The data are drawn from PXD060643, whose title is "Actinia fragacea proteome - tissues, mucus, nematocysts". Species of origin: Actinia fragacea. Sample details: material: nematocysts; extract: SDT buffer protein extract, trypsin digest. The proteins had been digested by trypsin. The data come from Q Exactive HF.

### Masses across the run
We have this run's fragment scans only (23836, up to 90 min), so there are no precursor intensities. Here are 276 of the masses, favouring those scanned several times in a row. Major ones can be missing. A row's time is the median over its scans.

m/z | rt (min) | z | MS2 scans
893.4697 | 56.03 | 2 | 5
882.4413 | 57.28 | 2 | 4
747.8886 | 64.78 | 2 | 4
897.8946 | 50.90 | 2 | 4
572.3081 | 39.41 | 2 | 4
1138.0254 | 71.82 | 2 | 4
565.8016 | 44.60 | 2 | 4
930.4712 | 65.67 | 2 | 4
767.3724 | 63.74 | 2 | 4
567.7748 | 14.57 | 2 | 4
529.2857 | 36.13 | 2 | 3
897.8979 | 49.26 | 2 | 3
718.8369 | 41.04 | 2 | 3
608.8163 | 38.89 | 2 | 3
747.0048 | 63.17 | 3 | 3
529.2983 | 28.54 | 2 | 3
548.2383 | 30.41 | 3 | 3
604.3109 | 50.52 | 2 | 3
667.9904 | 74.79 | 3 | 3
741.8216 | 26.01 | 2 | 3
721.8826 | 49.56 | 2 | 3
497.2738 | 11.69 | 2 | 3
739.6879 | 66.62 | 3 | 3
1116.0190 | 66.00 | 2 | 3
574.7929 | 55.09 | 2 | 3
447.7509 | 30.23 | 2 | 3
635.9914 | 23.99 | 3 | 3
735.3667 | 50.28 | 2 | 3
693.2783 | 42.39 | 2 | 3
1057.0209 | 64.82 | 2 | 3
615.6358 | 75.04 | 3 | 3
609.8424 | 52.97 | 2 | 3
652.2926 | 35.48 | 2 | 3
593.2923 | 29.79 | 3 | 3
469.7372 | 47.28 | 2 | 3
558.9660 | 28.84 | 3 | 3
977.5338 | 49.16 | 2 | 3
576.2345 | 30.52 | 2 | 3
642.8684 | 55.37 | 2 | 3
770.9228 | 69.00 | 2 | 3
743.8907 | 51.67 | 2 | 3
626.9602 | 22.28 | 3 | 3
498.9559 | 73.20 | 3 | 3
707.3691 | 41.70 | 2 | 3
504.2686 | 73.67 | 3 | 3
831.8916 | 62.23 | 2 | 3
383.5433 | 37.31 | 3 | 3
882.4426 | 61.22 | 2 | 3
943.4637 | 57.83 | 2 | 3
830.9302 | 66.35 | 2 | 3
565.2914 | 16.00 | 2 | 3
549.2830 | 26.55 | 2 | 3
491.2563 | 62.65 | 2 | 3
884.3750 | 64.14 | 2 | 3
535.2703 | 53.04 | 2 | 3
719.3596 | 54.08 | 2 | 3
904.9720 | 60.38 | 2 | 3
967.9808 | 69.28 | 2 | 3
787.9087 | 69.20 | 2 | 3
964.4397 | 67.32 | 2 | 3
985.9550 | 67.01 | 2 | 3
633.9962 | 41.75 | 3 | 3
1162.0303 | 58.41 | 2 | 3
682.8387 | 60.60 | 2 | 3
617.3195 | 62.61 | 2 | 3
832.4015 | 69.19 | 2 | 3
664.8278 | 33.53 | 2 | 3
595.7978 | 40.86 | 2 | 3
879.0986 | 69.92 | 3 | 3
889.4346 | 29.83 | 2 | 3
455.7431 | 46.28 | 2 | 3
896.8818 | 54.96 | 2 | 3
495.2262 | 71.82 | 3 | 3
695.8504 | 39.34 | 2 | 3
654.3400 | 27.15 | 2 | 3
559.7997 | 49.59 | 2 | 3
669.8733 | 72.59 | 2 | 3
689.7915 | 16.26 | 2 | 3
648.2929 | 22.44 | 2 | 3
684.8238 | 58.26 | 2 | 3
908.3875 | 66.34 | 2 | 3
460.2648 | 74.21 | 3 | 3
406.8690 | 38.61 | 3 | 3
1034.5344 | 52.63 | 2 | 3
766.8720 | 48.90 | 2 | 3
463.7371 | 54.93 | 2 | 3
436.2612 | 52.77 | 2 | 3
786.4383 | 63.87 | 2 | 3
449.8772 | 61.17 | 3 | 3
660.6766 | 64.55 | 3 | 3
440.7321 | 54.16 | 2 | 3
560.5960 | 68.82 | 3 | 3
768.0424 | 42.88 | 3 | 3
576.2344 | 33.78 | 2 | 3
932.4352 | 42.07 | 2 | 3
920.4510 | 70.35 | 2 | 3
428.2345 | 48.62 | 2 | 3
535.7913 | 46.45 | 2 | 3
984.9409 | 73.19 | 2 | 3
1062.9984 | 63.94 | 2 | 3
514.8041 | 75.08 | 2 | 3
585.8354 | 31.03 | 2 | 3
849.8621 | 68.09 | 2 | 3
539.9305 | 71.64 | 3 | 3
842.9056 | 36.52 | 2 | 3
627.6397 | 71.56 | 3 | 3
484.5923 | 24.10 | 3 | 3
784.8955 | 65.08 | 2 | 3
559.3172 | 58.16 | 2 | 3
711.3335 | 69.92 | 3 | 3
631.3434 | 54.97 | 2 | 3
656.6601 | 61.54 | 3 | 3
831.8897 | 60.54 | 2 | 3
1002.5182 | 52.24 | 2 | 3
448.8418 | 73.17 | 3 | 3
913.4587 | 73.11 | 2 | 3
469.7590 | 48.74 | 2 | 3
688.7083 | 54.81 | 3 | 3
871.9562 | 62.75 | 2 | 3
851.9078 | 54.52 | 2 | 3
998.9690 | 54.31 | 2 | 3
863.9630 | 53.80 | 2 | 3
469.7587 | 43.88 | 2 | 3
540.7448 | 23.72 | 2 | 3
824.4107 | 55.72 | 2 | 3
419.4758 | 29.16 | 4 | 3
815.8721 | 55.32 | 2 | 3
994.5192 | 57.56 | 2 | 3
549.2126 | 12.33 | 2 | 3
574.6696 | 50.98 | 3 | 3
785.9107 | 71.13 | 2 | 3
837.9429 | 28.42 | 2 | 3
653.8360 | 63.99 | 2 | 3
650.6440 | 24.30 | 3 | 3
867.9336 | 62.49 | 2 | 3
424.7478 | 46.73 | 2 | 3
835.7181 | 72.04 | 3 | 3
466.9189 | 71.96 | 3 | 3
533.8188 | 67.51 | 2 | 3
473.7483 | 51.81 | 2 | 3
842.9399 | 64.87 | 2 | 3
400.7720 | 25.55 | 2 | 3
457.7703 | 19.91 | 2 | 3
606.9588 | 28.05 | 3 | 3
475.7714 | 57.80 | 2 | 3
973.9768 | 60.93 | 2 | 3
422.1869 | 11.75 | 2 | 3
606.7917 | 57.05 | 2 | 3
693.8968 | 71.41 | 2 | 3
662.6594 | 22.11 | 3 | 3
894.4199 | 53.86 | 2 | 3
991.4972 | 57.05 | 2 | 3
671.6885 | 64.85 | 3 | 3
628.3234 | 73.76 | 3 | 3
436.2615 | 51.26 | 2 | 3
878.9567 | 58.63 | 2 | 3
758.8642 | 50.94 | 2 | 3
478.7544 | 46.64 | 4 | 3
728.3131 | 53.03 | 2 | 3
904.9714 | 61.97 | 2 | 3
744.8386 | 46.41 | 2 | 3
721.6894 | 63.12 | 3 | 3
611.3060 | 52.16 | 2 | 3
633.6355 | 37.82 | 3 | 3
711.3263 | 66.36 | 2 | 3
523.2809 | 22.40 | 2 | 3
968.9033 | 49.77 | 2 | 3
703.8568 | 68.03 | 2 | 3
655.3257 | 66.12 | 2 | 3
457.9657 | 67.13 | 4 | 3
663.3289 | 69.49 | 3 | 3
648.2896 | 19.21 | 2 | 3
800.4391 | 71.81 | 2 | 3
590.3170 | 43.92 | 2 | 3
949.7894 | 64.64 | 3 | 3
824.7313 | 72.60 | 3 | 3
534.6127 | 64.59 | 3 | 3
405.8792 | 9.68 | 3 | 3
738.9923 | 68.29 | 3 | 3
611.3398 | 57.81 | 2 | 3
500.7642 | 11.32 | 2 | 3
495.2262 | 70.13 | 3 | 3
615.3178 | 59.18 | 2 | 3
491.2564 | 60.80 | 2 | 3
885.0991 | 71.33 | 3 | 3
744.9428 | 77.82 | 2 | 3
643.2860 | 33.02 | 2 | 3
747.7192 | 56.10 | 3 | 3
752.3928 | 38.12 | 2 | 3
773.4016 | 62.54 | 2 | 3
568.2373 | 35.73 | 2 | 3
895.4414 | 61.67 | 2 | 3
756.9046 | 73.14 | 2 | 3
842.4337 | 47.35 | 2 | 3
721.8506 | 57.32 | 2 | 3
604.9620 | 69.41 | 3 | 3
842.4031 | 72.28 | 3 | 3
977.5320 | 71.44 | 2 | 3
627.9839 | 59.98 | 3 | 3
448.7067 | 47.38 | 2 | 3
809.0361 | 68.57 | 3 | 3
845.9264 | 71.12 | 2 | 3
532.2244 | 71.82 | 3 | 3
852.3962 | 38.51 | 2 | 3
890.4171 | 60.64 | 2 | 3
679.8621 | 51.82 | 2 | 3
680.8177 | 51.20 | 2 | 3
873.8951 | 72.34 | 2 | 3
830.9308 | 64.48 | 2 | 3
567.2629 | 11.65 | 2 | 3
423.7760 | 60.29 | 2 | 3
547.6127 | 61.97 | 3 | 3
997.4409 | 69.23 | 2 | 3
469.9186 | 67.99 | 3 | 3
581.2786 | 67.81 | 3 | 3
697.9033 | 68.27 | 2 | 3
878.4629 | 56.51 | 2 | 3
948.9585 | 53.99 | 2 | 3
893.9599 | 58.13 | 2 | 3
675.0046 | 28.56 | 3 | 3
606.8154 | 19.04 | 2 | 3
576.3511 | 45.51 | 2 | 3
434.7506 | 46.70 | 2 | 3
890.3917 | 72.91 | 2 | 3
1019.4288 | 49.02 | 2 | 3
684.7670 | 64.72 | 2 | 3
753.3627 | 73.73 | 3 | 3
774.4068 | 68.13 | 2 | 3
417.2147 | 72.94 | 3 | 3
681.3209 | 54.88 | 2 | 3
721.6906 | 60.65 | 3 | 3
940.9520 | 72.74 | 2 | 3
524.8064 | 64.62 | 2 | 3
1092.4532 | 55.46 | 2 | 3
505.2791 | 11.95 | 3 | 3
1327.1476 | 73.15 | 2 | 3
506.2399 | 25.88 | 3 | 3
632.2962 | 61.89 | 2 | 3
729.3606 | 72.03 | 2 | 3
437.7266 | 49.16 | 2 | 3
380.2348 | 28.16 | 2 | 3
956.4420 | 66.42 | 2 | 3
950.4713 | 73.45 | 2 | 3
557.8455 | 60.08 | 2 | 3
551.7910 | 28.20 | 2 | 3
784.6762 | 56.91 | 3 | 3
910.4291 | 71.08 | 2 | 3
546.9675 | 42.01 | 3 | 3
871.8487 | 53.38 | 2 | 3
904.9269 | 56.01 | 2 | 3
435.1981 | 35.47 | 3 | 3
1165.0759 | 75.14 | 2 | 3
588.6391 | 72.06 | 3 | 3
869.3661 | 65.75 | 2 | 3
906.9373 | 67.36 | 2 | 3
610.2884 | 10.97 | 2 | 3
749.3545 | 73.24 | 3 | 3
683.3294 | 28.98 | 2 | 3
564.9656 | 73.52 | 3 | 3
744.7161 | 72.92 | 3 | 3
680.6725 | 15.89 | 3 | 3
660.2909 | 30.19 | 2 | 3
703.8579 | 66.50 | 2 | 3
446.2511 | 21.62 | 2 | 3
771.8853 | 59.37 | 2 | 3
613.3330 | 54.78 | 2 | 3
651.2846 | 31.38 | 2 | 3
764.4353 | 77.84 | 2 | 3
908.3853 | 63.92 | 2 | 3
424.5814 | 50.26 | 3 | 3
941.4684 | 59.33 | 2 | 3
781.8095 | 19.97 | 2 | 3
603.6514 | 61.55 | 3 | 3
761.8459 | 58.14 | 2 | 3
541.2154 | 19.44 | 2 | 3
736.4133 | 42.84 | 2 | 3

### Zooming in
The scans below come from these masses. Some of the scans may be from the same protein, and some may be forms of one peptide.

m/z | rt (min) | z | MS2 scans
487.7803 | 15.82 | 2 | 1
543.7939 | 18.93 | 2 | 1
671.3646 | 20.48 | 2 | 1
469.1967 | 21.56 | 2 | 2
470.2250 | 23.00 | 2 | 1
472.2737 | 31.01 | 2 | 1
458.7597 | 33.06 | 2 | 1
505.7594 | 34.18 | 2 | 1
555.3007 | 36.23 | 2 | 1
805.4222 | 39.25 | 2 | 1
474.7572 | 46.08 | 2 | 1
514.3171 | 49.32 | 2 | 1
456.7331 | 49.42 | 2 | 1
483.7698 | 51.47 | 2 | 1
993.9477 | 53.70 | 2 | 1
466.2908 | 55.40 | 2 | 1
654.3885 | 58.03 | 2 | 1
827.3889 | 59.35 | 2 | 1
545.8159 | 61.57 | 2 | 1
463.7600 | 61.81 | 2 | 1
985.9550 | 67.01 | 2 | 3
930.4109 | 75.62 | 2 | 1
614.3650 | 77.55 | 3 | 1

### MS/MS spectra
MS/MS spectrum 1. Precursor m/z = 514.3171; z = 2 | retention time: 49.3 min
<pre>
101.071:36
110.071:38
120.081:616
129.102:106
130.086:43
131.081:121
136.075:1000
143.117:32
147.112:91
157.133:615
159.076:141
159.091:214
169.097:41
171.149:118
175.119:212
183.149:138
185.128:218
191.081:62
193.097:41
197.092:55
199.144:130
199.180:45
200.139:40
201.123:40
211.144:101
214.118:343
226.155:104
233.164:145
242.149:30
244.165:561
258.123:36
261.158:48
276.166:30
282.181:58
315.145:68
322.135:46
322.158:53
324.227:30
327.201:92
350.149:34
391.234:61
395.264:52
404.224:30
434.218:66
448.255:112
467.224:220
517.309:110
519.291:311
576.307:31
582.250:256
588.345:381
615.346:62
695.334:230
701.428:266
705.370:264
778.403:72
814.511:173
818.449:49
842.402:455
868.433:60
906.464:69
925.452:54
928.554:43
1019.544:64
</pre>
Assignments:
ion	m/z
y_1	175.119
y_2	276.166
y_3	404.224
y_4	517.309
y_5	588.345
y_6	701.428
y_7	814.511
y_8	928.554
b_2	214.118
b_3	327.201
b_2-NH3	197.092
imm(Q)	101.071
Assignment: VNLLALQTR 99%
Source protein: VPS35 endosomal protein sorting factor-like isoform X1 (LOC116291162, A0A6P8HEJ2, Actinia tenebrosa)
Looks chimeric with: TGYWAGFPK, charge 2, m/z 513.76; its peaks: y_1 147.112, b_2 159.076, y_2 244.165, y_3 391.234, y_4 448.255, y_5 519.291, y_6 705.370, y_7 868.433, y_8 925.452

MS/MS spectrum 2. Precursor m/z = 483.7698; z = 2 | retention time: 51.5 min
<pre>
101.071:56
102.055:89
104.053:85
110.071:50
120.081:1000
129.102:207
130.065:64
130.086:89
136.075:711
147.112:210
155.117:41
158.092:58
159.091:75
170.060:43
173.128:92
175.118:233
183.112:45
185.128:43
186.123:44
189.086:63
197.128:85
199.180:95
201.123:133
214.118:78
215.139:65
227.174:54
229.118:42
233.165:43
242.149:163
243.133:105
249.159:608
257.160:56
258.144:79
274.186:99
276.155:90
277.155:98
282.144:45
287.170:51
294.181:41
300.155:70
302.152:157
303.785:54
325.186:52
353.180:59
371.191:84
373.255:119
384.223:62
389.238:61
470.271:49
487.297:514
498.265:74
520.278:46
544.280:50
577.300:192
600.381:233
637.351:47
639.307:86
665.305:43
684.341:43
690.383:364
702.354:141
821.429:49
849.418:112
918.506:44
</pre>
Assignments:
ion	m/z
y_1	147.112
y_2	276.155
y_3	389.238
y_4	520.278
y_5	577.300
y_6	690.383
b_2	277.155
y_1-H2O	129.102
y_1-NH3	130.086
y_2-H2O	258.144
a_2	249.159
internal-IGM	302.152
imm(E)	102.055
imm(M)	104.053
imm(Y)	136.075
Assignment: YIIGMLEK 98%
Source protein: DnaJ homolog subfamily C member 13-like (LOC116306212, A0A6P8IY77, Actinia tenebrosa)

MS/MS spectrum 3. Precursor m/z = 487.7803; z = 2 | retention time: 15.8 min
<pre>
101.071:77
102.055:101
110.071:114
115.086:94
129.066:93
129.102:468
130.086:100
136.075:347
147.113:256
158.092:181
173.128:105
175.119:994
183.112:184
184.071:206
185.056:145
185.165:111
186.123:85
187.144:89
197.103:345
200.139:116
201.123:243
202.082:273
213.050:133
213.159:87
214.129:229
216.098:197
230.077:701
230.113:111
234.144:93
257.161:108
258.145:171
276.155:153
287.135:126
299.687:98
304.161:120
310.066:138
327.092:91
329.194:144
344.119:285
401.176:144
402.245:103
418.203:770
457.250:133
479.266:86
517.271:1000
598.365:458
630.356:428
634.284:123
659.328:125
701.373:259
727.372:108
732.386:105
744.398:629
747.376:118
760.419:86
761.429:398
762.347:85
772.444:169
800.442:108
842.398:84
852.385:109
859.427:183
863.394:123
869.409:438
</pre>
Assignments:
ion	m/z
y_1	175.119
y_4	402.245
y_6	598.365
y_6++	299.687
y_7	761.429
b_2	214.129
b_7	701.373
b_8	800.442
y_1-NH3	158.092
y_2-NH3	257.161
y_7-NH3	744.398
b_2-NH3	197.103
a_8	772.444
prec-NH3++	479.266
imm(Y)	136.075
Assignment: GRYPVGAVR 98%
Source protein: Pyruvate kinase (LOC116300021, A0A6P8I9C5, Actinia tenebrosa)
Looks chimeric with: NDNLVNER, charge 2, m/z 487.24; its peaks: b_2 230.077, y_2 304.161, b_3 344.119, y_3 418.203, y_4 517.271, y_5 630.356, y_7 859.427

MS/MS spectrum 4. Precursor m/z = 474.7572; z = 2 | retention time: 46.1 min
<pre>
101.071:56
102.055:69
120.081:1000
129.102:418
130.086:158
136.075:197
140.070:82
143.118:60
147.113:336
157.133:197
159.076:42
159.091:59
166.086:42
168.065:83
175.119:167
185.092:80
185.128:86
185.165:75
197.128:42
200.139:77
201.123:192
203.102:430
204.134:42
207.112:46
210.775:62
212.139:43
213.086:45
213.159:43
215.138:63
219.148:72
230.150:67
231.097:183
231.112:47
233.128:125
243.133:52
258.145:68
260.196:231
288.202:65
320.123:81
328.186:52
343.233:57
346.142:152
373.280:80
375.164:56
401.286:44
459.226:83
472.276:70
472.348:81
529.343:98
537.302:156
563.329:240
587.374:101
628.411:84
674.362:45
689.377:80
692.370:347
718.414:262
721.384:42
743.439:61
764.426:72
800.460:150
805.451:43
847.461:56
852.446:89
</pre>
Assignments:
ion	m/z
y_1	147.113
y_2	260.196
y_3	373.280
y_4	472.348
y_5	587.374
y_6	718.414
y_7	847.461
b_2	231.097
y_1-H2O	129.102
y_1-NH3	130.086
b_2-H2O	213.086
a_2	203.102
internal-DVL	328.186
internal-MDV	346.142
internal-MDVL	459.226
imm(E)	102.055
Assignment: TEMDVLLK 99%
Source protein: Uncharacterized protein LOC116286600 (LOC116286600, A0A6P8GXL8, Actinia tenebrosa)
Looks chimeric with: SGLEFQIR, charge 2, m/z 475.26; its peaks: y_1 175.119, b_3 258.145, y_2 288.202, y_4 563.329, y_5 692.370, y_6 805.451

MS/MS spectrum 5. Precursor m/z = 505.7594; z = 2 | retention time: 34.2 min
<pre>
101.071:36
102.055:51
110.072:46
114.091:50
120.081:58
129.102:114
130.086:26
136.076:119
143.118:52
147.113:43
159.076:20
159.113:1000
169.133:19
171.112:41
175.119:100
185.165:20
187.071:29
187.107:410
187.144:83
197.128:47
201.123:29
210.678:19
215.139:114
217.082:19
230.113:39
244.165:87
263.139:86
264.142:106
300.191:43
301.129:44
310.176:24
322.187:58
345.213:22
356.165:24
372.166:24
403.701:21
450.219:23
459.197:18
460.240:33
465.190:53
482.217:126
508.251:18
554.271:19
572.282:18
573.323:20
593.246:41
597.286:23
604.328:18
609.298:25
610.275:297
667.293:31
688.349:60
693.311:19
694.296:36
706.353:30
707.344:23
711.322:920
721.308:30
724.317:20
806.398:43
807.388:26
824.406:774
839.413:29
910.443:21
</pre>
Assignments:
ion	m/z
y_1	175.119
y_2	322.187
y_3	482.217
y_4	610.275
y_5	711.322
y_5++	356.165
y_6	824.406
b_2	187.107
b_3	300.191
y_3-NH3	465.190
y_4-NH3	593.246
y_5-H2O	693.311
y_5-NH3	694.296
y_6-H2O	806.398
y_6-NH3	807.388
y_6-H2O++	403.701
a_2	159.113
internal-IT-CO	187.144
internal-IT-H2O	197.128
internal-IT	215.139
internal-TQ	230.113
imm(Q)	101.071
imm(F)	120.081
Assignment: SVITQC[+57.0215]FR 99%
Source protein: Asparagine--tRNA ligase, cytoplasmic (LOC116293898, A0A6P8HQ84, Actinia tenebrosa)

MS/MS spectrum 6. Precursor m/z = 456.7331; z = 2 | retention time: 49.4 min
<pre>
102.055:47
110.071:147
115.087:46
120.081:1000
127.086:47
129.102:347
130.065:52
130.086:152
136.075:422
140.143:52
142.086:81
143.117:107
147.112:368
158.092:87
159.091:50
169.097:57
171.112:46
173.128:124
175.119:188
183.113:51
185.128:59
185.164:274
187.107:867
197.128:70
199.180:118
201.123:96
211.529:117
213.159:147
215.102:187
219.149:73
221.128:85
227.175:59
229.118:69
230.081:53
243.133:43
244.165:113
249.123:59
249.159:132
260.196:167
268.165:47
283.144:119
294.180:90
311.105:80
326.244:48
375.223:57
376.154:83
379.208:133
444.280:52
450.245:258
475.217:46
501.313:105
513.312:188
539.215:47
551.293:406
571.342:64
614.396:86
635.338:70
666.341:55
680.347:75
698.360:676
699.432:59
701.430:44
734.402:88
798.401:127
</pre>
Assignments:
ion	m/z
y_1	175.119
y_3	379.208
y_4	450.245
y_5	551.293
y_6	698.360
b_2	215.102
y_1-NH3	158.092
y_6-H2O	680.347
a_2	187.107
internal-FT-CO	221.128
internal-FT	249.123
imm(F)	120.081
Assignment: DVFTAGFR 98%
Source protein: Uncharacterized protein LOC116289846 isoform X1 (LOC116289846, A0A6P8HAK7, Actinia tenebrosa)

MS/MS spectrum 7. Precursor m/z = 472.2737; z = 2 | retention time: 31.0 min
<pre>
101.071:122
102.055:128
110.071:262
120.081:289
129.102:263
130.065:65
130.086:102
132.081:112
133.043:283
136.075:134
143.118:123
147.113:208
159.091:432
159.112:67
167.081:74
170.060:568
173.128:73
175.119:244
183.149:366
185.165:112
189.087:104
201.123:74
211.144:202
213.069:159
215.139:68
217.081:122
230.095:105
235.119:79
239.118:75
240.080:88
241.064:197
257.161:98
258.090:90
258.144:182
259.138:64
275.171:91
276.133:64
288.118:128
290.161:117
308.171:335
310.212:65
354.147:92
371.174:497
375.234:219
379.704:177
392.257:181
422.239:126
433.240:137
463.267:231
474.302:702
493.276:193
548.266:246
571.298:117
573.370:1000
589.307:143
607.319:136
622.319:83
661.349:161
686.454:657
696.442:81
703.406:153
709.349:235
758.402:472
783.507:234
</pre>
Assignments:
ion	m/z
y_1	175.119
y_3	375.234
y_4	474.302
y_5	573.370
y_6	686.454
y_7	783.507
y_7++	392.257
b_2	258.090
b_3	371.174
y_2-NH3	259.138
b_2-H2O	240.080
a_1	133.043
a_2	230.095
prec-H2O++	463.267
internal-PIV	310.212
Assignment: C[+57.0215]PIVVVTR 99%
Source protein: Pyruvate kinase (LOC116300021, A0A6P8I9C5, Actinia tenebrosa)
Looks chimeric with: GIHPTTVSEAFQK, charge 3, m/z 472.25; its peaks: y_1 147.113, y_2 275.171, b_3 308.171, y_3 422.239, y_4 493.276, b_6 607.319, y_5 622.319, y_6 709.349

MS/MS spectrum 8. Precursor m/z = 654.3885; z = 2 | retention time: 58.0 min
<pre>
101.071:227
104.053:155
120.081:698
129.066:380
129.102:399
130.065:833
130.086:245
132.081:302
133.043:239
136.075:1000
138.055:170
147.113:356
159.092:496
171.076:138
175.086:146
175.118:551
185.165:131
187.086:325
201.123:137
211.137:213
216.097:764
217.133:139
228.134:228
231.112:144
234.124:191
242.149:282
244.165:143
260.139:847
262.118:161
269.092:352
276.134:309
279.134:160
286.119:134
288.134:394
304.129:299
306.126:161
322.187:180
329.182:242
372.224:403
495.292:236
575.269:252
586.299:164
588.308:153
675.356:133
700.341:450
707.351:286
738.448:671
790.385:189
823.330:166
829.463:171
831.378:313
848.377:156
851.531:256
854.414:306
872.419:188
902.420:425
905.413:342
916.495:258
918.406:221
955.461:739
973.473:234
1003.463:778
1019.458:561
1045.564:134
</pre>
Assignments:
ion	m/z
y_1	147.113
y_2	244.165
y_4	372.224
y_8	738.448
y_9	851.531
b_2	216.097
b_3	329.182
y_1-H2O	129.102
y_1-NH3	130.086
imm(Q)	101.071
Assignment: TNLQLPGVLGAPK 99%
Source protein: Nuclear pore complex protein Nup205-like (LOC116288898, A0A6P8H800, Actinia tenebrosa)
Looks chimeric with: TWTAM[+15.9949]NTYFR, charge 2, m/z 653.80; its peaks: y_1 175.118, b_2 288.134, y_2 322.187, y_4 586.299, y_5 700.341, y_7 918.406, y_8 1019.458

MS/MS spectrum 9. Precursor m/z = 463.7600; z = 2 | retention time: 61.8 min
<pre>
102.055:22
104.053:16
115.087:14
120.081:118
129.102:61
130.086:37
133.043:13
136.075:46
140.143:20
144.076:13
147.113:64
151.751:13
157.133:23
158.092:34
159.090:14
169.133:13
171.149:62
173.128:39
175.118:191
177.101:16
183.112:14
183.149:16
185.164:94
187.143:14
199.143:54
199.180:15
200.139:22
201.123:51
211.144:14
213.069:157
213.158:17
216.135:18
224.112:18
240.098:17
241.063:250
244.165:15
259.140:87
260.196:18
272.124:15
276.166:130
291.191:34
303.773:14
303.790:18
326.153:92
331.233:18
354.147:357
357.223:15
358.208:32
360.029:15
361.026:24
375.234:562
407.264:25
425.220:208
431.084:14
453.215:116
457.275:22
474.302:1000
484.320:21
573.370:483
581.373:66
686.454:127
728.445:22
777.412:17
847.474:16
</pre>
Against scan 7, the neutral mass is about 17.03 Da lighter. Shared peaks include scan 7's y_1, y_3, y_4, y_5 and y_6. Moved by the same mass: scan 7's b_2 to 241.063, b_3 to 354.147.
Assignments:
ion	m/z
y_1	175.118
y_2	276.166
y_3	375.234
y_4	474.302
y_5	573.370
y_6	686.454
b_2	241.063
b_3	354.147
b_4	453.215
y_1-NH3	158.092
y_2-NH3	259.140
y_3-H2O	357.223
y_3-NH3	358.208
y_4-NH3	457.275
a_2	213.069
a_3	326.153
a_4	425.220
internal-VV-CO	171.149
internal-VT-CO	173.128
internal-VT-H2O	183.112
internal-PI-CO	183.149
internal-IV-CO	185.164
internal-VV	199.143
internal-VT	201.123
internal-PI	211.144
internal-IV	213.158
Assignment: C[+39.9949]PIVVVTR 75%
Source protein: Pyruvate kinase (LOC116300021, A0A6P8I9C5, Actinia tenebrosa), if the peptide is right

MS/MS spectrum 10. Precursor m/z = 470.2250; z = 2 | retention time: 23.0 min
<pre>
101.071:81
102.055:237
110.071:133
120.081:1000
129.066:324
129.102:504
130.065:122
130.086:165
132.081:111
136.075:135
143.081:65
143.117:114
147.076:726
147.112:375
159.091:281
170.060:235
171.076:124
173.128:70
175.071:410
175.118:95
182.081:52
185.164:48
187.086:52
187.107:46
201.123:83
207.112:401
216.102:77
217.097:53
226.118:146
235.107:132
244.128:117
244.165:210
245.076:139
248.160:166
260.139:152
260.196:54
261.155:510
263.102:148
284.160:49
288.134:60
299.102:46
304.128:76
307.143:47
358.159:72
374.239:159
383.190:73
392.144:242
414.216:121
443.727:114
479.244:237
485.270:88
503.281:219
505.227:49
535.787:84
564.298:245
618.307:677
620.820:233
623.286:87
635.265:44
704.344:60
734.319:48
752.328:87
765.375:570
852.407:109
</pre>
Assignments:
ion	m/z
y_1	147.112
y_2	261.155
y_3	374.239
y_4	503.281
y_5	618.307
y_6	765.375
y_6++	383.190
y_7	852.407
b_2	175.071
y_1-H2O	129.102
y_1-NH3	130.086
y_2-NH3	244.128
y_4-H2O	485.270
b_3-H2O	304.128
a_2	147.076
internal-SF-CO	207.112
internal-SF-H2O	217.097
internal-SF	235.107
internal-DE	245.076
internal-FD	263.102
internal-DEI	358.159
internal-FDE	392.144
internal-FDEI	505.227
imm(E)	102.055
imm(F)	120.081
Assignment: SSFDEINK 99%
Source protein: Ras-like protein RAS2 (LOC116288200, A0A6P8H372, Actinia tenebrosa)

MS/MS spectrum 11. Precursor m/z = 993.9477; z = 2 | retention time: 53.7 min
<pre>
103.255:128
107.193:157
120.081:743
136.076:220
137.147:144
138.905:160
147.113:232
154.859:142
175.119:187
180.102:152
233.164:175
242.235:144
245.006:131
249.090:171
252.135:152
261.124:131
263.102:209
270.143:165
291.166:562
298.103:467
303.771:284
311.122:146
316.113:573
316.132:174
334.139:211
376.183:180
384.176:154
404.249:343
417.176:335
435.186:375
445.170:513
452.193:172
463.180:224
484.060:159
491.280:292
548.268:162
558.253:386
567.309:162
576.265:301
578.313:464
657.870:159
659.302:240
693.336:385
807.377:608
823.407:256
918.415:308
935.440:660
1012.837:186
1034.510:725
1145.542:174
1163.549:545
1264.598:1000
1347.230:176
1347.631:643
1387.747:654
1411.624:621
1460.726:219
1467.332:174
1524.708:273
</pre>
Assignments:
ion	m/z
y_1	147.113
y_3	291.166
y_4	404.249
y_5	491.280
y_6	578.313
y_7	693.336
y_8	807.377
y_9	935.440
y_10	1034.510
y_11	1163.549
y_12	1264.598
y_13	1411.624
y_14	1524.708
b_3	316.113
b_4	463.180
b_5	576.265
y_9-NH3	918.415
y_11-H2O	1145.542
y_13-CH4SO	1347.631
y_14-CH4SO	1460.726
b_3-H2O	298.103
b_4-H2O	445.170
b_5-H2O	558.253
b_6-CH4SO	659.302
a_4	435.186
a_5	548.268
internal-M[+15.9949]T	249.090
internal-LM[+15.9949]	261.124
internal-DF	263.102
internal-ADF	334.139
internal-DFL	376.183
imm(F)	120.081
Assignment: EADFLM[+15.9949]TEVQNDSSLGSK 99%
Source protein: Pyruvate kinase (LOC116300021, A0A6P8I9C5, Actinia tenebrosa)

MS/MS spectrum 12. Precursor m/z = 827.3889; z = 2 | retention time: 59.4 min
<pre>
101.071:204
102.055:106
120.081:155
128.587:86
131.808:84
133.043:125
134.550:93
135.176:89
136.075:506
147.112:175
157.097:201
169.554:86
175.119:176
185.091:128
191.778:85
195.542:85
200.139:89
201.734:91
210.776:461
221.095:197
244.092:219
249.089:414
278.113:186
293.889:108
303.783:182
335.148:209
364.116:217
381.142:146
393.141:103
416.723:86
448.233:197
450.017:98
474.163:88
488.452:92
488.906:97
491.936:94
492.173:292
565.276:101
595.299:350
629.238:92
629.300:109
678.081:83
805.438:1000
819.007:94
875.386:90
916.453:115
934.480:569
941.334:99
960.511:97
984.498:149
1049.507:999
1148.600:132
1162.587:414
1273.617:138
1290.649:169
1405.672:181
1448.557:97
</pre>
Assignments:
ion	m/z
y_1	175.119
y_2	335.148
y_3	448.233
y_4	595.299
y_6	805.438
y_7	934.480
y_8	1049.507
y_9	1162.587
y_10	1290.649
y_11	1405.672
b_2	249.089
b_3	364.116
b_4	492.173
y_10-NH3	1273.617
b_2-CH4SO	185.091
b_4-H2O	474.163
a_2	221.095
internal-DQ	244.092
imm(Q)	101.071
imm(E)	102.055
imm(F)	120.081
imm(C(cam))	133.043
Assignment: M[+15.9949]TDQIN[+0.9840]EPIFLC[+57.0215]R 99%
Source protein: Asparagine--tRNA ligase, cytoplasmic (LOC116293898, A0A6P8HQ84, Actinia tenebrosa)

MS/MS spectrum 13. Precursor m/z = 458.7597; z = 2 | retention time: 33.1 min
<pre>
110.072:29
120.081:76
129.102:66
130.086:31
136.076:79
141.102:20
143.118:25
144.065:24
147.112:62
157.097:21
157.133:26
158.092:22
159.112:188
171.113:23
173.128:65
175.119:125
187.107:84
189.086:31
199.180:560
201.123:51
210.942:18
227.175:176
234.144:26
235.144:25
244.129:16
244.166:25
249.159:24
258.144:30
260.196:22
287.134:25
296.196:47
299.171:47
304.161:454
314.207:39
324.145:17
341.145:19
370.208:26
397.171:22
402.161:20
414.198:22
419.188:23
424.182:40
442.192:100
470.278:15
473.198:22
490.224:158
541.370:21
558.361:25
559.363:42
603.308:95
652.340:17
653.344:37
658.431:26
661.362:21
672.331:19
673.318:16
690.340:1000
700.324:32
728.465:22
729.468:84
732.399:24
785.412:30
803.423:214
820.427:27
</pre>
Assignments:
ion	m/z
y_1	175.119
y_2	304.161
y_3	419.188
y_4	490.224
y_5	603.308
y_6	690.340
y_7	803.423
b_2	227.175
b_3	314.207
y_1-NH3	158.092
y_2-NH3	287.134
y_3-NH3	402.161
y_4-NH3	473.198
y_6-H2O	672.331
y_6-NH3	673.318
y_7-H2O	785.412
b_3-H2O	296.196
a_2	199.180
internal-LS-CO	173.128
internal-LS	201.123
Assignment: ILSIADER 99%
Source protein: Pyruvate kinase (LOC116300021, A0A6P8I9C5, Actinia tenebrosa)

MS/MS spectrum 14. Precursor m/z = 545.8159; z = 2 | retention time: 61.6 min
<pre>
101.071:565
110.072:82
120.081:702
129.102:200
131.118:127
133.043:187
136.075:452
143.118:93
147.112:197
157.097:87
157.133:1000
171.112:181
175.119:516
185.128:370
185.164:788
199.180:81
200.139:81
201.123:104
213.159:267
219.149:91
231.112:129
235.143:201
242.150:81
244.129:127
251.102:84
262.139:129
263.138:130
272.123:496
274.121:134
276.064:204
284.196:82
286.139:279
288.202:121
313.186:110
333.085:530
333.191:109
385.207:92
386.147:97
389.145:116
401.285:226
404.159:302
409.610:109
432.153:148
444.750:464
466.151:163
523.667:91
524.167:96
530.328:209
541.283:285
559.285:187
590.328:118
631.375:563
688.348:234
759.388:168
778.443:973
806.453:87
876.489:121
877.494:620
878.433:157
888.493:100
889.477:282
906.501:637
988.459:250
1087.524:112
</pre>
Assignments:
ion	m/z
y_1	175.119
y_2	288.202
y_3	401.285
y_4	530.328
y_5	631.375
y_6	778.443
y_7	906.501
b_2	185.128
b_3	313.186
y_7-H2O	888.493
y_7-NH3	889.477
y_7-H2O++	444.750
a_2	157.133
imm(Q)	101.071
imm(F)	120.081
Assignment: ALQFTELIR 99%
Source protein: VPS35 endosomal protein sorting factor-like isoform X1 (LOC116291162, A0A6P8HEJ2, Actinia tenebrosa)

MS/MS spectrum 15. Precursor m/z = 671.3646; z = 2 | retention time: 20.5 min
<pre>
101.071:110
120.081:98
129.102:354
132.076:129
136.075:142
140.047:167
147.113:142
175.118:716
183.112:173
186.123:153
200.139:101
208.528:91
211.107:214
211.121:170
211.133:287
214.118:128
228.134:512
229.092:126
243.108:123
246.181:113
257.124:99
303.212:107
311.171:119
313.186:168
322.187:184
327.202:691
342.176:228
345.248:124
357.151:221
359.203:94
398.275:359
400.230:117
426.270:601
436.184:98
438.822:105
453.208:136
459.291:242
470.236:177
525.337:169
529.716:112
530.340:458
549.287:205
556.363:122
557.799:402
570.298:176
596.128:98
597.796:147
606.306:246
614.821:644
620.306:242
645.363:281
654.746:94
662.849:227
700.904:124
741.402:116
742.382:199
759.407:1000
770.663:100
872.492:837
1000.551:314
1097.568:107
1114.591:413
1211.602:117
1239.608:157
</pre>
Assignments:
ion	m/z
y_1	175.118
y_5	759.407
y_6	872.492
y_7	1000.551
y_8	1114.591
y_8++	557.799
b_2	228.134
b_3	342.176
b_4	470.236
y_5-NH3	742.382
y_8-NH3	1097.568
y_8-NH3++	549.287
b_2-NH3	211.107
b_4-NH3	453.208
a_1	101.071
a_2	200.139
prec-NH3++	662.849
internal-VN-CO	186.123
internal-VN	214.118
internal-NQ	243.108
imm(Y)	136.075
Assignment: QVNQIRQYHR 90%
Source protein: a variant or close relative of E3 ubiquitin-protein ligase rnf213-alpha-like (LOC116286743, A0A6P8H0F0, Actinia tenebrosa)

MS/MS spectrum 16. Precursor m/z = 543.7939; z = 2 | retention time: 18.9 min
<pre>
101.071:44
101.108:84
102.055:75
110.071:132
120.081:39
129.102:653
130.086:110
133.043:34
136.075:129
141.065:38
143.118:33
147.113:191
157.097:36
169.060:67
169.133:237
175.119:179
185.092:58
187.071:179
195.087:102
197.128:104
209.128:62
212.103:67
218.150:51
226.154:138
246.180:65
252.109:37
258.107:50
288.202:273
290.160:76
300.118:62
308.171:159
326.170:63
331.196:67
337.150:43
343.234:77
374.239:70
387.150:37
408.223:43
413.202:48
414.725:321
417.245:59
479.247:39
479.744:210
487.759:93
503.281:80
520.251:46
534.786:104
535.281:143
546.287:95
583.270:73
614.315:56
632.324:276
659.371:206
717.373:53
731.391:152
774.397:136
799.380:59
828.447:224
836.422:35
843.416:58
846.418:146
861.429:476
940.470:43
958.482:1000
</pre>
Assignments:
ion	m/z
y_1	175.119
y_2	288.202
y_3	417.245
y_4	546.287
y_5	659.371
y_6	774.397
y_7	861.429
y_8	958.482
y_8++	479.744
b_2	226.154
b_7	799.380
y_7-H2O	843.416
y_8-H2O	940.470
b_2-NH3	209.128
a_1	101.108
prec-H2O++	534.786
prec-NH3++	535.281
internal-PS-CO	157.097
internal-PS	185.092
internal-PSD	300.118
internal-PSDI	413.202
imm(E)	102.055
Assignment: KPSDIEEIR 99%
Source protein: Pyruvate kinase (LOC116300021, A0A6P8I9C5, Actinia tenebrosa)

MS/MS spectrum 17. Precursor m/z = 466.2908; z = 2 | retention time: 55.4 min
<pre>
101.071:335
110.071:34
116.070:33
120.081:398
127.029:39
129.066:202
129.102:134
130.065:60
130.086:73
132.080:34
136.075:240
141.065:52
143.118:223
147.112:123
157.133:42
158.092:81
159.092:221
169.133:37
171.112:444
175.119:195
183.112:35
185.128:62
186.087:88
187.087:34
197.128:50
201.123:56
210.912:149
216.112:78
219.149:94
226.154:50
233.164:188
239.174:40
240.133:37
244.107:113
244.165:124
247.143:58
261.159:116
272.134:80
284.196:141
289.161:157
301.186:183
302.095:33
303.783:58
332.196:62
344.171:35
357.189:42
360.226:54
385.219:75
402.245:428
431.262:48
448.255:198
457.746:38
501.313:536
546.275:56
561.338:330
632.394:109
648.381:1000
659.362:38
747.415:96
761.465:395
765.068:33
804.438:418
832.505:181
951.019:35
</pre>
Assignments:
ion	m/z
y_1	175.119
y_3	289.161
y_4	402.245
y_5	501.313
y_6	648.381
y_7	761.465
y_8	832.505
b_2	171.112
b_3	284.196
b_4	431.262
y_1-NH3	158.092
y_3-NH3	272.134
y_4-NH3	385.219
a_2	143.118
internal-AI-CO	157.133
internal-AI	185.128
internal-FV-CO	219.149
internal-IF-CO	233.164
internal-FV	247.143
internal-IF	261.159
internal-AIF	332.196
internal-IFV	360.226
imm(F)	120.081
Assignment: VAIFVIGGR 99%
Source protein: Coadhesin-like isoform X1 (LOC116307828, A0A6P8J241, Actinia tenebrosa)

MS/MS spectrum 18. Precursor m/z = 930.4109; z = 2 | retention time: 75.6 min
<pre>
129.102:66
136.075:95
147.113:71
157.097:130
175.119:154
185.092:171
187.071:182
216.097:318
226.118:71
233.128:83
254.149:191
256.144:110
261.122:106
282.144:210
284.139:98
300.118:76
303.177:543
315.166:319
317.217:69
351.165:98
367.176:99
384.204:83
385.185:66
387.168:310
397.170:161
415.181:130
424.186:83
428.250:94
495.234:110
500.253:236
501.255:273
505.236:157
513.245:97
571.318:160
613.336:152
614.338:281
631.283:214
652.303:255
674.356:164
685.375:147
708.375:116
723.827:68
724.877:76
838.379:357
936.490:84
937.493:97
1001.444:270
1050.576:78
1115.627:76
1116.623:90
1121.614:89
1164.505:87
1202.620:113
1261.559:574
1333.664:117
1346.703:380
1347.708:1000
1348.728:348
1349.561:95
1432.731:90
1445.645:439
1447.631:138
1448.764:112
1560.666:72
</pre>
Assignments:
ion	m/z
y_1	175.119
y_2	303.177
y_4	505.236
y_5	652.303
y_6	838.379
y_7	1001.444
y_8	1164.505
y_9	1261.559
y_9++	631.283
y_11	1445.645
y_12	1560.666
b_2	187.071
b_4	415.181
b_3-H2O	282.144
b_4-H2O	397.170
internal-DPS	300.118
internal-PYY	424.186
imm(Y)	136.075
Assignment: EGIDPSPYYWFSDQR 90%
Source protein: Asparagine--tRNA ligase, cytoplasmic (LOC116293898, A0A6P8HQ84, Actinia tenebrosa)
Looks chimeric with: TNVIVMGDLIQDTDVVK, charge 2, m/z 930.49; its peaks: y_1 147.113, b_2 216.097, b_3 315.166, b_4 428.250, y_11 1202.620, y_12 1333.664, y_13 1432.731

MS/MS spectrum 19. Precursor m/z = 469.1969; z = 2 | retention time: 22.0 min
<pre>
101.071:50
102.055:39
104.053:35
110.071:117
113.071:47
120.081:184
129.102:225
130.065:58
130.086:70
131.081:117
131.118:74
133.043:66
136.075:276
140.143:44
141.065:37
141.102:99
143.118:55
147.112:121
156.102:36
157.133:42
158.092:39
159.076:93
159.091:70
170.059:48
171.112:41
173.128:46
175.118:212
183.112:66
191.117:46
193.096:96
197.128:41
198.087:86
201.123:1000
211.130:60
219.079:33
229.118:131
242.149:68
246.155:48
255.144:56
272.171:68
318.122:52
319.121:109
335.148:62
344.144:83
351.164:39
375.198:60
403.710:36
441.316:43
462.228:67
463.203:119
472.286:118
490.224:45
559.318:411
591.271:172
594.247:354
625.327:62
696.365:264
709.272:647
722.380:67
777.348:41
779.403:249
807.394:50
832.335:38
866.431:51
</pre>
Assignments:
ion	m/z
y_1	175.118
y_2	335.148
y_3	463.203
y_4	594.247
y_5	709.272
b_2	229.118
b_3	344.144
y_1-NH3	158.092
y_2-NH3	318.122
a_2	201.123
imm(Q)	101.071
imm(M)	104.053
imm(C(cam))	133.043
Assignment: DLDMQC[+57.0215]R 98%
Source protein: Calponin-1-like (LOC116302596, A0A6P8ILU0, Actinia tenebrosa)

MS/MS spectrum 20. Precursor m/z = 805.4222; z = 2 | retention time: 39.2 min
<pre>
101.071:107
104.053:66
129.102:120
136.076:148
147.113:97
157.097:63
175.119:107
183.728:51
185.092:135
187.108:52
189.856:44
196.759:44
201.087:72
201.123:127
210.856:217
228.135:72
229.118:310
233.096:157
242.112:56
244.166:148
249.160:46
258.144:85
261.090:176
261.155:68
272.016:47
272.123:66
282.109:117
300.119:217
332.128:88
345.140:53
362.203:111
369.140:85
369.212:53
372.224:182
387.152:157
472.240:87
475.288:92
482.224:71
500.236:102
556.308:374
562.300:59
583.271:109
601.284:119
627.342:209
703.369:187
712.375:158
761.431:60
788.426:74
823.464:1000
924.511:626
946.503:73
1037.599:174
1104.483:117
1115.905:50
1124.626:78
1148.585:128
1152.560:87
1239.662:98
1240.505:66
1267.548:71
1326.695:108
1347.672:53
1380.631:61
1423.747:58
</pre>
Assignments:
ion	m/z
y_1	147.113
y_2	244.166
y_5	556.308
y_6	627.342
y_8	823.464
y_9	924.511
y_10	1037.599
y_11	1124.626
y_12	1239.662
y_13	1326.695
y_14	1423.747
y_14++	712.375
b_2	187.108
y_1-H2O	129.102
y_14-H2O++	703.369
internal-SP-CO	157.097
internal-SP	185.092
internal-SL	201.123
internal-SPS	272.123
internal-PSD-H2O	282.109
internal-PSD	300.119
internal-TPVA	369.212
internal-SPSD	387.152
internal-PSDSL	500.236
internal-PSDSLT	601.284
Assignment: VSPSDSLTPVAPNTPK 99%
Source protein: Dedicator of cytokinesis protein 11-like isoform X1 (LOC116302267, A0A6P8IKS3, Actinia tenebrosa)

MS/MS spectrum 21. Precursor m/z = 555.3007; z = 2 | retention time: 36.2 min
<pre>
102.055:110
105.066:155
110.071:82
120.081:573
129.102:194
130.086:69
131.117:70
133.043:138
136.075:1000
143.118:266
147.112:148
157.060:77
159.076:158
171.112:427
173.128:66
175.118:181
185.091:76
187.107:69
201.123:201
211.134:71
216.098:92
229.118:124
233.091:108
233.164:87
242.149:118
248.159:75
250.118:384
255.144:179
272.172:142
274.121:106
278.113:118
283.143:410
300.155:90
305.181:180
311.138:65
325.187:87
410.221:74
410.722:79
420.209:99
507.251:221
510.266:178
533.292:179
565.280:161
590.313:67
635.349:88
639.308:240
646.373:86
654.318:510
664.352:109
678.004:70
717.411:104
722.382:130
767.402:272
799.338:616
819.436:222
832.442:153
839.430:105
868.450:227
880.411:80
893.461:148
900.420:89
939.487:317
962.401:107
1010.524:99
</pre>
Assignments:
ion	m/z
y_1	175.118
y_5	507.251
y_6	654.318
y_7	767.402
y_8	868.450
y_9	939.487
y_10	1010.524
b_2	171.112
b_3	242.149
b_4-H2O	325.187
a_2	143.118
imm(F)	120.081
Assignment: VAATLFSSSAR 99%
Source protein: Uncharacterized protein LOC116289846 isoform X1 (LOC116289846, A0A6P8HAK7, Actinia tenebrosa)
Looks chimeric with: NYDAIIDTGK, charge 2, m/z 555.28; its peaks: y_1 147.112, b_2 278.113, y_3 305.181, y_4 420.209, y_5 533.292, y_6 646.373, y_7 717.411, y_8 832.442

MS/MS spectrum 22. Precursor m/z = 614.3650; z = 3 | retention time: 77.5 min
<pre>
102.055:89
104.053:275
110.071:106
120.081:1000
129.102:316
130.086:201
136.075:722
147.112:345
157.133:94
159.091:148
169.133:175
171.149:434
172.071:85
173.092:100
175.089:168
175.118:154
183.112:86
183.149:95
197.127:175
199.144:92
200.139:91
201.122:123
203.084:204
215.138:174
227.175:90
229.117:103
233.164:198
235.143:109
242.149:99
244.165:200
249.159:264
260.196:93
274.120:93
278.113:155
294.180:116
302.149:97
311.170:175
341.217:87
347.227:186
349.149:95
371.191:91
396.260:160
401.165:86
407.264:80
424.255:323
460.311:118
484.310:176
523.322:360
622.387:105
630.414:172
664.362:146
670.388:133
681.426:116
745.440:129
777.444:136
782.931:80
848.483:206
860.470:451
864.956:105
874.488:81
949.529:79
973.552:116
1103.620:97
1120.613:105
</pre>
Assignments:
ion	m/z
y_1	147.112
y_2	260.196
y_3	347.227
y_4	460.311
y_6	630.414
y_7	745.440
y_8	860.470
y_9	973.552
y_10	1120.613
b_2	199.144
b_7	622.387
y_1-H2O	129.102
y_1-NH3	130.086
a_2	171.149
internal-PVGG	311.170
internal-IDDG	401.165
internal-PVGGI	424.255
internal-PVGGIV	523.322
imm(F)	120.081
Assignment: VVPVGGIVFIDDGLISLK 99%
Source protein: Pyruvate kinase (LOC116300021, A0A6P8I9C5, Actinia tenebrosa)
Looks chimeric with: MAATFIGNSTAIQELFK, charge 3, m/z 614.65; its peaks: b_2 203.084, b_3 274.120, y_2 294.180, y_3 407.264, y_5 664.362, y_6 777.444, y_7 848.483, y_8 949.529

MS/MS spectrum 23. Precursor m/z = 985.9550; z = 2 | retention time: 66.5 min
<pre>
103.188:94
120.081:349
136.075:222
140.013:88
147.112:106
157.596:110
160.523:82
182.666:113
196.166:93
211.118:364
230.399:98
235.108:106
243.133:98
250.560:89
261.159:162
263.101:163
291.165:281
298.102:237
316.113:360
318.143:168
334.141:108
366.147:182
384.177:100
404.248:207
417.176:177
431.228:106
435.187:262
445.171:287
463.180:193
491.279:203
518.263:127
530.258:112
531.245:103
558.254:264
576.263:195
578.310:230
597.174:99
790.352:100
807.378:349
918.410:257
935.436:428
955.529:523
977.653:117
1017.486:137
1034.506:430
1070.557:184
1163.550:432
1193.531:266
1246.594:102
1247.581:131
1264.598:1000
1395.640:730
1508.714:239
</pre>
Relative to scan 11, this peptide measures about 15.99 Da lighter. Recurring here: that scan's y_4, y_5, y_6, y_8, y_9, y_10, y_11 and y_12. Moved by the same mass: scan 11's y_13 to 1395.640, y_14 to 1508.714.
Assignments:
ion	m/z
y_1	147.112
y_3	291.165
y_4	404.248
y_5	491.279
y_6	578.310
y_8	807.378
y_9	935.436
y_10	1034.506
y_11	1163.550
y_12	1264.598
y_13	1395.640
y_14	1508.714
b_3	316.113
b_4	463.180
b_5	576.263
y_9-NH3	918.410
y_10-NH3	1017.486
y_12-H2O	1246.594
y_12-NH3	1247.581
b_3-H2O	298.102
b_4-H2O	445.171
b_5-H2O	558.254
a_4	435.187
internal-DF-CO	235.108
internal-FL	261.159
internal-DF	263.101
internal-ADF	334.141
imm(F)	120.081
Assignment: EADFLMTEVQNDSSLGSK 99%
Source protein: Pyruvate kinase (LOC116300021, A0A6P8I9C5, Actinia tenebrosa)

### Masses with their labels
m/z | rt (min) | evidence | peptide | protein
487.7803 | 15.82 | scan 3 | GRYPVGAVR | Pyruvate kinase (A0A6P8I9C5)
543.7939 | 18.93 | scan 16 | KPSDIEEIR | Pyruvate kinase (A0A6P8I9C5)
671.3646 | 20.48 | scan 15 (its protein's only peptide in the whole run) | QVNQIRQYHR | a variant or close relative of E3 ubiquitin-protein ligase rnf213-alpha-like (A0A6P8H0F0) (rests on one peptide)
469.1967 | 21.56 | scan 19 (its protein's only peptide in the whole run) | DLDMQC[+57.0215]R | Calponin-1-like (A0A6P8ILU0) (rests on one peptide)
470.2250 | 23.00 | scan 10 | SSFDEINK | Ras-like protein RAS2 (A0A6P8H372)
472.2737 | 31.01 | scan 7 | C[+57.0215]PIVVVTR | Pyruvate kinase (A0A6P8I9C5)
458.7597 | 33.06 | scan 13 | ILSIADER | Pyruvate kinase (A0A6P8I9C5)
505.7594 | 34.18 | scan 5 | SVITQC[+57.0215]FR | Asparagine--tRNA ligase, cytoplasmic (A0A6P8HQ84)
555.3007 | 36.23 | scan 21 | VAATLFSSSAR | Uncharacterized protein LOC116289846 isoform X1 (A0A6P8HAK7)
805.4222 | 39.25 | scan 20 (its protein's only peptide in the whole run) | VSPSDSLTPVAPNTPK | Dedicator of cytokinesis protein 11-like isoform X1 (A0A6P8IKS3) (rests on one peptide)
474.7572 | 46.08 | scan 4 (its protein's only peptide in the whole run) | TEMDVLLK | Uncharacterized protein LOC116286600 (A0A6P8GXL8) (rests on one peptide)
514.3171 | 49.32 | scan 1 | VNLLALQTR | VPS35 endosomal protein sorting factor-like isoform X1 (A0A6P8HEJ2)
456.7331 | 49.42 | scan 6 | DVFTAGFR | Uncharacterized protein LOC116289846 isoform X1 (A0A6P8HAK7)
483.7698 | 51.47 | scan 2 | YIIGMLEK | DnaJ homolog subfamily C member 13-like (A0A6P8IY77)
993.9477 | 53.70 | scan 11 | EADFLM[+15.9949]TEVQNDSSLGSK | Pyruvate kinase (A0A6P8I9C5)
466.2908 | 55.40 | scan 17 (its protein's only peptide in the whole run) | VAIFVIGGR | Coadhesin-like isoform X1 (A0A6P8J241) (rests on one peptide)
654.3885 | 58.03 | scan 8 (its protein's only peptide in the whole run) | TNLQLPGVLGAPK | Nuclear pore complex protein Nup205-like (A0A6P8H800) (rests on one peptide)
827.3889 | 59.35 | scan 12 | M[+15.9949]TDQIN[+0.9840]EPIFLC[+57.0215]R | Asparagine--tRNA ligase, cytoplasmic (A0A6P8HQ84)
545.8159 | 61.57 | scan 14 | ALQFTELIR | VPS35 endosomal protein sorting factor-like isoform X1 (A0A6P8HEJ2)
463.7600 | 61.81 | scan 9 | C[+39.9949]PIVVVTR (uncertain) | Pyruvate kinase (A0A6P8I9C5), if the peptide is right
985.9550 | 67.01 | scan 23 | EADFLMTEVQNDSSLGSK | Pyruvate kinase (A0A6P8I9C5)
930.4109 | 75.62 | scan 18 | EGIDPSPYYWFSDQR | Asparagine--tRNA ligase, cytoplasmic (A0A6P8HQ84)
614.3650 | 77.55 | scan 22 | VVPVGGIVFIDDGLISLK | Pyruvate kinase (A0A6P8I9C5)

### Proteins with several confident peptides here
- Scans 1 and 14: 2 peptides of VPS35 endosomal protein sorting factor-like isoform X1 (LOC116291162, A0A6P8HEJ2, Actinia tenebrosa). These scans cover residues 455-463 and 689-697 of its 973 residues.
- Scans 3, 7, 11, 13, 16, 22 and 23: 6 peptides of Pyruvate kinase (LOC116300021, A0A6P8I9C5, Actinia tenebrosa). These scans cover residues 165-182, 187-204, 245-253, 366-374, 446-453 and 525-532 of its 553 residues. Scan 9 may belong here too.
- Scans 5, 12 and 18: 3 peptides of Asparagine--tRNA ligase, cytoplasmic (LOC116293898, A0A6P8HQ84, Actinia tenebrosa). These scans cover residues 313-320, 490-502 and 555-569 of its 611 residues.
- Scans 6 and 21: 2 peptides of Uncharacterized protein LOC116289846 isoform X1 (LOC116289846, A0A6P8HAK7, Actinia tenebrosa). These scans cover residues 295-305 and 1017-1024 of its 1900 residues.